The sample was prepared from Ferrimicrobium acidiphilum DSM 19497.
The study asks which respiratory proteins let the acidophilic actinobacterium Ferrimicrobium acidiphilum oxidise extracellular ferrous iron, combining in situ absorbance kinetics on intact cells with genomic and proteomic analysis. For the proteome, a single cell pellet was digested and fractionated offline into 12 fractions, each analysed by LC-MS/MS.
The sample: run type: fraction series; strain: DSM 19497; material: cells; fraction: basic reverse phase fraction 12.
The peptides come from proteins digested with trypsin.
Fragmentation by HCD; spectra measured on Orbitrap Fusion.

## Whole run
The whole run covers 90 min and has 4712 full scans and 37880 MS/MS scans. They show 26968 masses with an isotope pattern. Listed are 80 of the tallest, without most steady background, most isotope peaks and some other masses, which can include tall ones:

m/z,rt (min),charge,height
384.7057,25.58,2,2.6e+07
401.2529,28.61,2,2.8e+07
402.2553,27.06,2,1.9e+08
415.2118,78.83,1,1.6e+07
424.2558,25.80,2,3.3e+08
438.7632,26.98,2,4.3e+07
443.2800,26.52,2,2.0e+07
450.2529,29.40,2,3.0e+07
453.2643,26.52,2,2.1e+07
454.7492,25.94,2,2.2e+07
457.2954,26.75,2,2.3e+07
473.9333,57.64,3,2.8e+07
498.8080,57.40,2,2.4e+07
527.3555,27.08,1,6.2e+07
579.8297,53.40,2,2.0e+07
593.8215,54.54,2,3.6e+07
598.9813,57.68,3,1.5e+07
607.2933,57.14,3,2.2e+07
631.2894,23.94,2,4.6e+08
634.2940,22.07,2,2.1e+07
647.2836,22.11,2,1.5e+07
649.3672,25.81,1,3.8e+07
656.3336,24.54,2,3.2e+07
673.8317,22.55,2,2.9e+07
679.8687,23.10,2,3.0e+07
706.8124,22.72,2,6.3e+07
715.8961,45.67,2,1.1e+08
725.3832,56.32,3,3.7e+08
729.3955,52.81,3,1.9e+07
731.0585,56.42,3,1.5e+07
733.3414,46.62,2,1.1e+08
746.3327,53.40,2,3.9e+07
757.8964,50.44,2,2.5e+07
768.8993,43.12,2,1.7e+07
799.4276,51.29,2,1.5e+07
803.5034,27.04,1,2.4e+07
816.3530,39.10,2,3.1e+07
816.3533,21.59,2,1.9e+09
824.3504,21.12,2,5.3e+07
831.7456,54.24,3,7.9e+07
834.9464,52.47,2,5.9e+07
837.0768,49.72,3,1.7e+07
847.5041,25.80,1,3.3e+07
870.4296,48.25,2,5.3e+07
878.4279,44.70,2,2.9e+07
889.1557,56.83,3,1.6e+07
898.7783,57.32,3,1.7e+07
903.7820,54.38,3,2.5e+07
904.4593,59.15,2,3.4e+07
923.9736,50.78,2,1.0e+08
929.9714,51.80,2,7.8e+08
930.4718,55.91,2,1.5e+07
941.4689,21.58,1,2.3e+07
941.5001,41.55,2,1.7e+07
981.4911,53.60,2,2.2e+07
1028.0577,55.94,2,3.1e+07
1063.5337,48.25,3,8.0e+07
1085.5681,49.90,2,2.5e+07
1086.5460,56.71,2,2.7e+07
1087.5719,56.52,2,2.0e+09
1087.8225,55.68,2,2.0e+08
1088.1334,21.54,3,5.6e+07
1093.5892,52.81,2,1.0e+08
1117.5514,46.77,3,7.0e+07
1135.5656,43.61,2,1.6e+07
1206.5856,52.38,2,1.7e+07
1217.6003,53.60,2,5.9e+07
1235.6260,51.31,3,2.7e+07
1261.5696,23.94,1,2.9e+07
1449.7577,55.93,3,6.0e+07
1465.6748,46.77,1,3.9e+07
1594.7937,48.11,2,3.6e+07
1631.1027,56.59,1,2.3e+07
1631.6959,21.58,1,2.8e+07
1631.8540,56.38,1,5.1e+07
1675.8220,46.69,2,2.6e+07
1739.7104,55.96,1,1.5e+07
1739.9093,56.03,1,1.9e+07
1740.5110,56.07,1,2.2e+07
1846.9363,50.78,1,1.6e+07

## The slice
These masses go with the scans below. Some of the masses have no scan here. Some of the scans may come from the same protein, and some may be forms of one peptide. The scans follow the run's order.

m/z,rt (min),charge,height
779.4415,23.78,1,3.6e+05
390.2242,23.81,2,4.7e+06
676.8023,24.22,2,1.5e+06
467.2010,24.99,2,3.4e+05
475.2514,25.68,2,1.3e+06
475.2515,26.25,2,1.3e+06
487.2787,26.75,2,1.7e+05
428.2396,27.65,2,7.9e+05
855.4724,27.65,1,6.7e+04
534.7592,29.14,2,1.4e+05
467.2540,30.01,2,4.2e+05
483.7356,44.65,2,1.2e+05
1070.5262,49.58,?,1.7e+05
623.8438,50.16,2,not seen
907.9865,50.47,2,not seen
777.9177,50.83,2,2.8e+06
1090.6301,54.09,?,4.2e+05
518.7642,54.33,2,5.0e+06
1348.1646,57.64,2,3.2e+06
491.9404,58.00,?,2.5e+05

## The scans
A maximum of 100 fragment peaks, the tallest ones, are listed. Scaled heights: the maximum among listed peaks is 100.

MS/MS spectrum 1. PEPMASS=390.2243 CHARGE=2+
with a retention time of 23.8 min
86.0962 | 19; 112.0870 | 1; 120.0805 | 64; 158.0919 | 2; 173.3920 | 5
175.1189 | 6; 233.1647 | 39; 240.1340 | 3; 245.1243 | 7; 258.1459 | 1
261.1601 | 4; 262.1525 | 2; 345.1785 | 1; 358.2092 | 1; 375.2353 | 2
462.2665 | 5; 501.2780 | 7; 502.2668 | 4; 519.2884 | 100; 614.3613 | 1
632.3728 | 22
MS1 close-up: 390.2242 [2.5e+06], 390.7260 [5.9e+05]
Candidates:
* FLGSISR [near certain]
From: Low-affinity putrescine importer PlaP (plaP2, A0A0D8FT58)
Interpreted peaks:
| m/z | ion |
|---|---|
| 86.0962 | imm(L/I) |
| 112.0870 | imm(R-NH3) |
| 120.0805 | imm(F) |
| 158.0919 | y1-NH3 |
| 175.1189 | y1 |
| 233.1647 | a2 |
| 240.1340 | int(LGS-H2O) |
| 245.1243 | y2-NH3 |
| 258.1459 | int(LGS) |
| 261.1601 | b2 |
| 262.1525 | y2 |
| 345.1785 | int(GSIS) |
| 358.2092 | y3-NH3 |
| 375.2353 | y3 |
| 462.2665 | y4 |
| 501.2780 | y5-H2O |
| 502.2668 | y5-NH3 |
| 519.2884 | y5 |
| 614.3613 | y6-H2O |
| 632.3728 | y6 |

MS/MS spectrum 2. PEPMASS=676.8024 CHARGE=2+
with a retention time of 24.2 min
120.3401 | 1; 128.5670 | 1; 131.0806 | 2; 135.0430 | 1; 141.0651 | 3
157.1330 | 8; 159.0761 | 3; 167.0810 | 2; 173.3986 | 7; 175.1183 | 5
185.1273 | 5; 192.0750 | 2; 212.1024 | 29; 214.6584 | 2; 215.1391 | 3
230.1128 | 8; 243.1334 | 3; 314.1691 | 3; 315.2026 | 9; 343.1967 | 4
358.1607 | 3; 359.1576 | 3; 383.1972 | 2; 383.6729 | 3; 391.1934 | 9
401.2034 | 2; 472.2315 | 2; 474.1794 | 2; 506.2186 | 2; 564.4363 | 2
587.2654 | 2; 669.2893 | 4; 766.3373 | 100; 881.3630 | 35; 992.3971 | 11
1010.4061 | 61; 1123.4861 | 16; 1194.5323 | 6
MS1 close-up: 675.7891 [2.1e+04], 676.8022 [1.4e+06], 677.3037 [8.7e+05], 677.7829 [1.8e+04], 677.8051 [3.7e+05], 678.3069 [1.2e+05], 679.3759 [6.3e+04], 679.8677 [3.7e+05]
Candidates:
* ASAIEDPYDTDR [near certain]
From: Benzoyl-CoA oxygenase component B (boxB, A0A0D8FYF5)
Interpreted peaks:
| m/z | ion |
|---|---|
| 131.0806 | a2 |
| 141.0651 | b2-H2O |
| 157.1330 | int(AI-CO) |
| 159.0761 | b2 |
| 175.1183 | y1 |
| 185.1273 | int(AI) |
| 212.1024 | b3-H2O |
| 215.1391 | int(IE-CO) |
| 230.1128 | b3 |
| 243.1334 | int(IE) |
| 314.1691 | int(AIE) |
| 315.2026 | a4 |
| 343.1967 | b4 |
| 358.1607 | int(IED) |
| 383.6729 | y6++ |
| 391.1934 | y3 |
| 401.2034 | int(SAIE) |
| 506.2186 | y4 |
| 587.2654 | b6 |
| 669.2893 | y5 |
| 766.3373 | y6 |
| 881.3630 | y7 |
| 992.3971 | y8-H2O |
| 1010.4061 | y8 |
| 1123.4861 | y9 |
| 1194.5323 | y10 |

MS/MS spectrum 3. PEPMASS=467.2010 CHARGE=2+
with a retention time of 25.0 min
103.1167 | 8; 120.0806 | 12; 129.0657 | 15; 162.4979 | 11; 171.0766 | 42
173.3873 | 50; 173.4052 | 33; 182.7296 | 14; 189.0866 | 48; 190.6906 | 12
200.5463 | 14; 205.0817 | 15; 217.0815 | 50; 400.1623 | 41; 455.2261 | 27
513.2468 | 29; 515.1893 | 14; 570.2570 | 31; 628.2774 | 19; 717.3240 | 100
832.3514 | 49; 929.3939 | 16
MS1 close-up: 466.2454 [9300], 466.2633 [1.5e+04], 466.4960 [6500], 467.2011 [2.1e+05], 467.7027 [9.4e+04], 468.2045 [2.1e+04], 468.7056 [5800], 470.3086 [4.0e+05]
Candidates:
* TDFDHIGE [near certain]
From: SCP-2 sterol transfer family protein (FEAC_01520, A0A0D8FY64)
Interpreted peaks:
| m/z | ion |
|---|---|
| 120.0806 | imm(F) |
| 189.0866 | a2 |
| 205.0817 | y2 |
| 217.0815 | b2 |
| 400.1623 | int(FDH) |
| 455.2261 | y4 |
| 513.2468 | int(FDHI) |
| 515.1893 | int(DFDH) |
| 570.2570 | y5 |
| 717.3240 | y6 |
| 832.3514 | y7 |

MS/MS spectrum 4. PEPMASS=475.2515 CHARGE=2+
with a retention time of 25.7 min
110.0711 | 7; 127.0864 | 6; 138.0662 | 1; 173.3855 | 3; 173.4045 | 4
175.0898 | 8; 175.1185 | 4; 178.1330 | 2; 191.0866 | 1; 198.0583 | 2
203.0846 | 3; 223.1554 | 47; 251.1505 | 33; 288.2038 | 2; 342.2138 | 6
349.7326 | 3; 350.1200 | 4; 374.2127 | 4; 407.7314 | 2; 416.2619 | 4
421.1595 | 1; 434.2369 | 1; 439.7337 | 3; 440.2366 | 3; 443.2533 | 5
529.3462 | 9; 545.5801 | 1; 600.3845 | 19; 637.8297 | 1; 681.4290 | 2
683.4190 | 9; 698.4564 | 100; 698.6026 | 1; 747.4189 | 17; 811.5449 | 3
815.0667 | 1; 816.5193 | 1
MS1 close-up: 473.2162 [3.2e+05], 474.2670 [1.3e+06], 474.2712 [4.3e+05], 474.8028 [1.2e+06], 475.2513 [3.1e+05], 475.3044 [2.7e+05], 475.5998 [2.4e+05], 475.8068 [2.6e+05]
Candidates:
* AMM[Oxidation]ALQLR [near certain]
From: Carboxymethylenebutenolidase (clcD1, A0A0D8FWP9)
Interpreted peaks:
| m/z | ion |
|---|---|
| 175.0898 | a2 |
| 175.1185 | y1 |
| 203.0846 | b2 |
| 288.2038 | y2 |
| 342.2138 | y6-CH4SO++ |
| 350.1200 | b3 |
| 374.2127 | y6++ |
| 407.7314 | y7-CH4SO++ |
| 416.2619 | y3 |
| 421.1595 | b4 |
| 439.7337 | y7++ |
| 440.2366 | y7++ 13C |
| 443.2533 | precursor-CH4SO++ |
| 529.3462 | y4 |
| 600.3845 | y5 |
| 683.4190 | y6-CH4SO |
| 747.4189 | y6 |

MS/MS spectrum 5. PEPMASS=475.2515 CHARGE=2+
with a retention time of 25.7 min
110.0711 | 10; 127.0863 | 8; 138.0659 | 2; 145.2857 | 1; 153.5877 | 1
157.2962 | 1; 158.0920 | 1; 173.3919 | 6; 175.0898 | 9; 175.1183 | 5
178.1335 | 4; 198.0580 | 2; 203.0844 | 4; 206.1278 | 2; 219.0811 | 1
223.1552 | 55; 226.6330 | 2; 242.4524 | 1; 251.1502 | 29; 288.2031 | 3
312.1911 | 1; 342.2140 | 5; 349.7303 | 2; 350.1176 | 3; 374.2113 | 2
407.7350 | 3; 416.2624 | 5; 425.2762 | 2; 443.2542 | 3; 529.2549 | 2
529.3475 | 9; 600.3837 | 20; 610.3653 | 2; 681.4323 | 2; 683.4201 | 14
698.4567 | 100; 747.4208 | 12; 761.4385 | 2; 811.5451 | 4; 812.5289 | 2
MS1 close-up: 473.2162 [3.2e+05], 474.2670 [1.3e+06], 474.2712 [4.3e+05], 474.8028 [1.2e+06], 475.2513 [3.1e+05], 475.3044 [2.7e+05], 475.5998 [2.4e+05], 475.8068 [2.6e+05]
Same precursor as scan 4 and at about the same time. The peaks in common include scan 4's b3, y1, y2, y3, y4, y5, y6 and y6++.
Candidates:
* AMM[Oxidation]ALQLR [near certain]
From: Carboxymethylenebutenolidase (clcD1, A0A0D8FWP9)
Interpreted peaks:
| m/z | ion |
|---|---|
| 158.0920 | y1-NH3 |
| 175.0898 | a2 |
| 175.1183 | y1 |
| 203.0844 | b2 |
| 288.2031 | y2 |
| 342.2140 | y6-CH4SO++ |
| 350.1176 | b3 |
| 374.2113 | y6++ |
| 416.2624 | y3 |
| 443.2542 | precursor-CH4SO++ |
| 529.3475 | y4 |
| 600.3837 | y5 |
| 683.4201 | y6-CH4SO |
| 747.4208 | y6 |

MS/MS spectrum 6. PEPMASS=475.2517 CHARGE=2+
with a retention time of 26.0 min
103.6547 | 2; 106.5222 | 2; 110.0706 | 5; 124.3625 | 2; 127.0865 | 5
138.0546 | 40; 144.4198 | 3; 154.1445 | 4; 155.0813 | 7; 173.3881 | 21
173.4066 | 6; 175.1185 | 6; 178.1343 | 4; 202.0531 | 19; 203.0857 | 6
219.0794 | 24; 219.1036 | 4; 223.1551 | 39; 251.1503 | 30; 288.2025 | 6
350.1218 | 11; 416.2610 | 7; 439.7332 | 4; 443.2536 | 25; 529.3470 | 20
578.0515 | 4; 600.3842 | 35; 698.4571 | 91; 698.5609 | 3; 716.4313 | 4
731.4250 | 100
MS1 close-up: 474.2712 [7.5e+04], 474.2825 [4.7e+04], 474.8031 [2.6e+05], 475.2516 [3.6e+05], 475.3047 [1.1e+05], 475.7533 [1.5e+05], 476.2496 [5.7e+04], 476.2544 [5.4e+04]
Same precursor as scan 4 and at about the same time. A modification may sit on another residue here, which would move the fragments between the two sites. Shared peaks include scan 4's b3, y1, y2, y3, y4, y5 and y7++.
Candidates:
* AM[Oxidation]MALQLR [near certain]
From: Carboxymethylenebutenolidase (clcD1, A0A0D8FWP9)
Interpreted peaks:
| m/z | ion |
|---|---|
| 155.0813 | b2-CH4SO |
| 175.1185 | y1 |
| 219.0794 | b2 |
| 288.2025 | y2 |
| 350.1218 | b3 |
| 416.2610 | y3 |
| 439.7332 | y7++ |
| 443.2536 | precursor-CH4SO++ |
| 529.3470 | y4 |
| 600.3842 | y5 |
| 731.4250 | y6 |

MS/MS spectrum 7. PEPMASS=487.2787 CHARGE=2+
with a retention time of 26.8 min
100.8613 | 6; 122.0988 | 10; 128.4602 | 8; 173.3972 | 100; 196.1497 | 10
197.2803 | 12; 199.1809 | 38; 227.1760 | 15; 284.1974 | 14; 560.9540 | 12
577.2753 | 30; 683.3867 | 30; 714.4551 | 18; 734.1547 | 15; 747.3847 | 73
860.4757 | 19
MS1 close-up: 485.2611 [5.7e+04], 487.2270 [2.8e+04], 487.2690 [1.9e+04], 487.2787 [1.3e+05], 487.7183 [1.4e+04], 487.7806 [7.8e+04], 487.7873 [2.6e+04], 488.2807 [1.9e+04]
Candidates:
* LLGLASM[Oxidation]PR [near certain]
From: Iron-sulfur cluster carrier protein (minD, A0A0D8FSW5)
Interpreted peaks:
| m/z | ion |
|---|---|
| 199.1809 | a2 |
| 227.1760 | b2 |
| 284.1974 | b3 |
| 577.2753 | y5 |
| 683.3867 | y7-CH4SO |
| 747.3847 | y7 |
| 860.4757 | y8 |

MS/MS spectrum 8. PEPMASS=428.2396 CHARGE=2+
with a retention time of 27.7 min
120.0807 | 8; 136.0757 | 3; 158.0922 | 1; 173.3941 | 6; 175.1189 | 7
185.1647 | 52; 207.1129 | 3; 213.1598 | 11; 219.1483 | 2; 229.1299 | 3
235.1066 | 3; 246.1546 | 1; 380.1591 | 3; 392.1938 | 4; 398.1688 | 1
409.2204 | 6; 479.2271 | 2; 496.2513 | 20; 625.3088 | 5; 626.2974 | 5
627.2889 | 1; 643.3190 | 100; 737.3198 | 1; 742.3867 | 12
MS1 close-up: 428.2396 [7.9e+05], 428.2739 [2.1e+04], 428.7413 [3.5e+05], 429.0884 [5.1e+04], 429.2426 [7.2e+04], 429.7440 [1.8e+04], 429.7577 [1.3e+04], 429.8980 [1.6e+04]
Candidates:
* LVFSYAR [near certain]
From: Low-affinity putrescine importer PlaP (plaP2, A0A0D8FT58)
Interpreted peaks:
| m/z | ion |
|---|---|
| 120.0807 | imm(F) |
| 136.0757 | imm(Y) |
| 158.0922 | y1-NH3 |
| 175.1189 | y1 |
| 185.1647 | a2 |
| 207.1129 | int(FS-CO) |
| 213.1598 | b2 |
| 229.1299 | y2-NH3 |
| 235.1066 | int(FS) |
| 246.1546 | y2 |
| 380.1591 | int(FSY-H2O) |
| 392.1938 | y3-NH3 |
| 398.1688 | int(FSY) |
| 409.2204 | y3 |
| 479.2271 | y4-NH3 |
| 496.2513 | y4 |
| 625.3088 | y5-H2O |
| 626.2974 | y5-NH3 |
| 643.3190 | y5 |
| 742.3867 | y6 |

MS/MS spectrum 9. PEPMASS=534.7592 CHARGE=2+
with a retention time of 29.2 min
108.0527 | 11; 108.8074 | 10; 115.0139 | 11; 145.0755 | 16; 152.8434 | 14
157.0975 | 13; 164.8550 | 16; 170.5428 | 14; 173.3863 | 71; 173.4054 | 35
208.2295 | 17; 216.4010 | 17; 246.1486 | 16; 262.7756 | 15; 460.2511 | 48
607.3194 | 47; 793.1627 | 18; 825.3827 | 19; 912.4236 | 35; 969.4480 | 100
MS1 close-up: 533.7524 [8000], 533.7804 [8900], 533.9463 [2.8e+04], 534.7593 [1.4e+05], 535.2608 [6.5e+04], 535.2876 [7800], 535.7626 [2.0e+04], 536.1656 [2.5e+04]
Candidates:
* VGSW[Dioxidation]FGVER [very likely]
From: L-lysine--8-amino-7-oxononanoate transaminase (bioK2, A0A0D8FS89)
Interpreted peaks:
| m/z | ion |
|---|---|
| 157.0975 | b2 |
| 460.2511 | y4 |
| 607.3194 | y5 |
| 825.3827 | y6 |
| 912.4236 | y7 |
| 969.4480 | y8 |

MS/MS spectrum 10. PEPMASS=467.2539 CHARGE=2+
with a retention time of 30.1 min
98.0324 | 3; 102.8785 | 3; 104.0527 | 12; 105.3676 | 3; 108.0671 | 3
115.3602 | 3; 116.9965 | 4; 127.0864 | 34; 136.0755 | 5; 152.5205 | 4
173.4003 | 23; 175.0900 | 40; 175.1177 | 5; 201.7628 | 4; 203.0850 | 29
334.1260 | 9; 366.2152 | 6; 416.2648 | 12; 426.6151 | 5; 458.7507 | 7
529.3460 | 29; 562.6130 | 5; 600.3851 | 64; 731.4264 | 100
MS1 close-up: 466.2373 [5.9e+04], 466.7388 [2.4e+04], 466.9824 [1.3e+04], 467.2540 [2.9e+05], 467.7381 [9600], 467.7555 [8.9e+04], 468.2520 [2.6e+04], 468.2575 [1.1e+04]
Against scan 4, this peptide measures about 16.00 Da lighter. The peaks in common include that scan's b2, y1, y3, y4 and y5. Moved by the same mass, divided by the ion's charge: scan 4's b3 to 334.1260, y6 to 731.4264, y6++ to 366.2152.
Candidates:
* AMMALQLR [near certain]
From: Carboxymethylenebutenolidase (clcD1, A0A0D8FWP9)
Interpreted peaks:
| m/z | ion |
|---|---|
| 104.0527 | imm(M) |
| 175.0900 | a2 |
| 175.1177 | y1 |
| 203.0850 | b2 |
| 334.1260 | b3 |
| 366.2152 | y6++ |
| 416.2648 | y3 |
| 529.3460 | y4 |
| 600.3851 | y5 |
| 731.4264 | y6 |

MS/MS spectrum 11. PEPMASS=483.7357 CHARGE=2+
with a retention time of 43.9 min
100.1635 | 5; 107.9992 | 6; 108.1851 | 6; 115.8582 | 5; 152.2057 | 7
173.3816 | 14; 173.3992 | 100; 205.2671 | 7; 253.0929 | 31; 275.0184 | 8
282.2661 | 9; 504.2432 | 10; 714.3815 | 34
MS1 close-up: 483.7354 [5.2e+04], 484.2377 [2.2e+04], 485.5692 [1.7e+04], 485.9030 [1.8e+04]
Candidates:
* DHPLGGGEGK [toss-up]
From: Large ribosomal subunit protein uL2 (rplB, A0A0D8FWX8), if the peptide is right
Interpreted peaks:
| m/z | ion |
|---|---|
| 253.0929 | b2 |
| 504.2432 | y6 |
| 714.3815 | y8 |

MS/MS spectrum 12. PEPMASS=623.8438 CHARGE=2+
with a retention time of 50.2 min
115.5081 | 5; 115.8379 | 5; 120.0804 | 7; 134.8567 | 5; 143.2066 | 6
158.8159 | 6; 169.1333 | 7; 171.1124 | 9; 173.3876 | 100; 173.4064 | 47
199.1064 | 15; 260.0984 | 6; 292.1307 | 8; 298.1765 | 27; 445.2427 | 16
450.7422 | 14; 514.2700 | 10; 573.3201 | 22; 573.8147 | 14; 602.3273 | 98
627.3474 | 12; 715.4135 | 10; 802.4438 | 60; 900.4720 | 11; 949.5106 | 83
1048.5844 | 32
Candidates:
* TPVFSLPGATTR [near certain]
From: Iron-sulfur cluster carrier protein (minD, A0A0D8FSW5)
Interpreted peaks:
| m/z | ion |
|---|---|
| 120.0804 | imm(F) |
| 171.1124 | a2 |
| 199.1064 | b2 |
| 298.1765 | b3 |
| 445.2427 | b4 |
| 514.2700 | b5-H2O |
| 573.3201 | y11++ |
| 602.3273 | y6 |
| 627.3474 | b6-H2O |
| 715.4135 | y7 |
| 802.4438 | y8 |
| 949.5106 | y9 |
| 1048.5844 | y10 |

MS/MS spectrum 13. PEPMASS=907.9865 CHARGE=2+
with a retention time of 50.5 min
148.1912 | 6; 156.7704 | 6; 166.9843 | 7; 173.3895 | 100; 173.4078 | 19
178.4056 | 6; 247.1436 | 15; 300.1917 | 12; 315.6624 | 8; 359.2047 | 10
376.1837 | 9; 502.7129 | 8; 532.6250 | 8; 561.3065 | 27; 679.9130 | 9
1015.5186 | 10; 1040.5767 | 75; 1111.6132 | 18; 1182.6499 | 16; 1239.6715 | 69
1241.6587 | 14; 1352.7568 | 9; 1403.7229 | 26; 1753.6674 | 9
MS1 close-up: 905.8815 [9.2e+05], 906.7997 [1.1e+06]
Candidates:
* VFESIGAAPITQLEPSR [near certain]
From: Molybdate ABC transporter periplasmic substrate-binding protein (FEAC_29540, A0A0D8FQA8)
Interpreted peaks:
| m/z | ion |
|---|---|
| 247.1436 | b2 |
| 359.2047 | y3 |
| 376.1837 | b3 |
| 1040.5767 | y9 |
| 1111.6132 | y10 |
| 1182.6499 | y11 |
| 1239.6715 | y12 |
| 1352.7568 | y13 |

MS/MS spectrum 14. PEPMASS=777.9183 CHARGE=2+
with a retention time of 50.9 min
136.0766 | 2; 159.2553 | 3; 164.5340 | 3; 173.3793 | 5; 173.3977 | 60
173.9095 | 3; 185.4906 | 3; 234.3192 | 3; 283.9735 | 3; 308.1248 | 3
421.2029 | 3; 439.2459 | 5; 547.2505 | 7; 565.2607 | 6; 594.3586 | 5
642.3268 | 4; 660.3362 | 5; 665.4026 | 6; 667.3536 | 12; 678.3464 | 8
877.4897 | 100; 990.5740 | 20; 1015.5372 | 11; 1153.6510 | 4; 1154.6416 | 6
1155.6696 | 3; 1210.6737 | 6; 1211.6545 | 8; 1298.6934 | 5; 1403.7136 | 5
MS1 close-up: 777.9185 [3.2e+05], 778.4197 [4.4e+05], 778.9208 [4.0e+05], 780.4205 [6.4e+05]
Candidates:
* GVTSGYLPLGGVAVAGH [very likely]
From: L-lysine--8-amino-7-oxononanoate transaminase (bioK2, A0A0D8FS89)
Interpreted peaks:
| m/z | ion |
|---|---|
| 136.0766 | imm(Y) |
| 308.1248 | int(SGY) |
| 439.2459 | y10++ |
| 547.2505 | b6-H2O |
| 565.2607 | b6 |
| 660.3362 | b7-H2O |
| 667.3536 | y8 |
| 678.3464 | b7 |
| 877.4897 | y10 |
| 990.5740 | y11 |
| 1153.6510 | y12 |
| 1210.6737 | y13 |

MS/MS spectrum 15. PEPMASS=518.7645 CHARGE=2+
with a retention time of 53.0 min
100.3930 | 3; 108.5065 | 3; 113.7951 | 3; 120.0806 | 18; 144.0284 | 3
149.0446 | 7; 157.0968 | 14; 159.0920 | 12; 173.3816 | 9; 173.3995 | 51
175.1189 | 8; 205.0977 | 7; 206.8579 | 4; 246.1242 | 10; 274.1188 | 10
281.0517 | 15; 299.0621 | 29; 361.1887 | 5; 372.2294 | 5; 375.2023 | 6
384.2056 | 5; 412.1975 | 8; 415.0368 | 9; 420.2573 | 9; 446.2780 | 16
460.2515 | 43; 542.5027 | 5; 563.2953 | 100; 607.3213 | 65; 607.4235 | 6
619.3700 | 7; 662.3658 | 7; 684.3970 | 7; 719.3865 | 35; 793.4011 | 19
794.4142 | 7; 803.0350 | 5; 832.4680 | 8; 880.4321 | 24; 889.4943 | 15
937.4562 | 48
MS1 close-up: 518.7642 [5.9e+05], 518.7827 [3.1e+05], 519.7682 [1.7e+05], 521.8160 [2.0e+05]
Against scan 9, the neutral mass is about 31.99 Da lighter. Shared peaks include that scan's b2, y4 and y5. Moved by the same mass: scan 9's y6 to 793.4011, y7 to 880.4321, y8 to 937.4562.
Candidates:
* VGSWFGVER [near certain]
From: L-lysine--8-amino-7-oxononanoate transaminase (bioK2, A0A0D8FS89)
Interpreted peaks:
| m/z | ion |
|---|---|
| 120.0806 | imm(F) |
| 157.0968 | b2 |
| 159.0920 | imm(W) |
| 175.1189 | y1 |
| 412.1975 | b4-H2O |
| 460.2515 | y4 |
| 607.3213 | y5 |
| 793.4011 | y6 |
| 880.4321 | y7 |
| 937.4562 | y8 |

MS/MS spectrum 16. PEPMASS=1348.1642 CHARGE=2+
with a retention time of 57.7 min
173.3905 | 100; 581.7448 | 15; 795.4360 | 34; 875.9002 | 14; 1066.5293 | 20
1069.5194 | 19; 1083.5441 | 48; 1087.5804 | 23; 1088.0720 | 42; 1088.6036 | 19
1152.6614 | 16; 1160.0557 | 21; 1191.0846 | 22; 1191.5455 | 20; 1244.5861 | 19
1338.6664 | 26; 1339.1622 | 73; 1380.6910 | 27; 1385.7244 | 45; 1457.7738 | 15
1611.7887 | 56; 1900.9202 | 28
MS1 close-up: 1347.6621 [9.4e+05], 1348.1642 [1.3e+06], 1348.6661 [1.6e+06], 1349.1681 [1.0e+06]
Candidates: none found

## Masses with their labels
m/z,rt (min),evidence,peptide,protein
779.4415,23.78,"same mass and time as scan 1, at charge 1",FLGSISR,plaP2
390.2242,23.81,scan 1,FLGSISR,plaP2
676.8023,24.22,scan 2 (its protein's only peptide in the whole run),ASAIEDPYDTDR,boxB (rests on one peptide)
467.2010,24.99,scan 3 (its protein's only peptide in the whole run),TDFDHIGE,SCP-2 sterol transfer family protein (A0A0D8FY64) (rests on one peptide)
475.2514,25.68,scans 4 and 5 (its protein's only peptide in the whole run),AMM[Oxidation]ALQLR,clcD1 (rests on one peptide)
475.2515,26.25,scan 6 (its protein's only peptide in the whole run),AM[Oxidation]MALQLR,clcD1 (rests on one peptide)
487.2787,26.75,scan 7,LLGLASM[Oxidation]PR,minD
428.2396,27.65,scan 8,LVFSYAR,plaP2
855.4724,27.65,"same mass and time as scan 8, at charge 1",LVFSYAR,plaP2
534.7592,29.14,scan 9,VGSW[Dioxidation]FGVER,bioK2
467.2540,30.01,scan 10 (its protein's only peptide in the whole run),AMMALQLR,clcD1 (rests on one peptide)
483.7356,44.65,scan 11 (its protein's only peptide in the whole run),DHPLGGGEGK (uncertain),"rplB, if the peptide is right (rests on one peptide)"
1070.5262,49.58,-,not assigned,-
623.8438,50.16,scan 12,TPVFSLPGATTR,minD
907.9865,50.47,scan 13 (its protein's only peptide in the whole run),VFESIGAAPITQLEPSR,Molybdate ABC transporter periplasmic substrate-binding protein (A0A0D8FQA8) (rests on one peptide)
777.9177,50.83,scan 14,GVTSGYLPLGGVAVAGH,bioK2
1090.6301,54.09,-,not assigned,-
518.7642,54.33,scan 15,VGSWFGVER,bioK2
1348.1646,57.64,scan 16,not assigned,-
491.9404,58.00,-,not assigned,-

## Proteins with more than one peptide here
- Scans 1 and 8: 2 peptides of Low-affinity putrescine importer PlaP (plaP2, A0A0D8FT58). These scans cover residues 174-180 and 347-353 of its 539 residues.
- Scans 7 and 12: 2 peptides of Iron-sulfur cluster carrier protein (minD, A0A0D8FSW5). These scans cover residues 104-115 and 161-169 of its 371 residues.
- Scans 9, 14 and 15: 2 peptides of L-lysine--8-amino-7-oxononanoate transaminase (bioK2, A0A0D8FS89). These scans cover residues 236-244 and 257-273 of its 419 residues.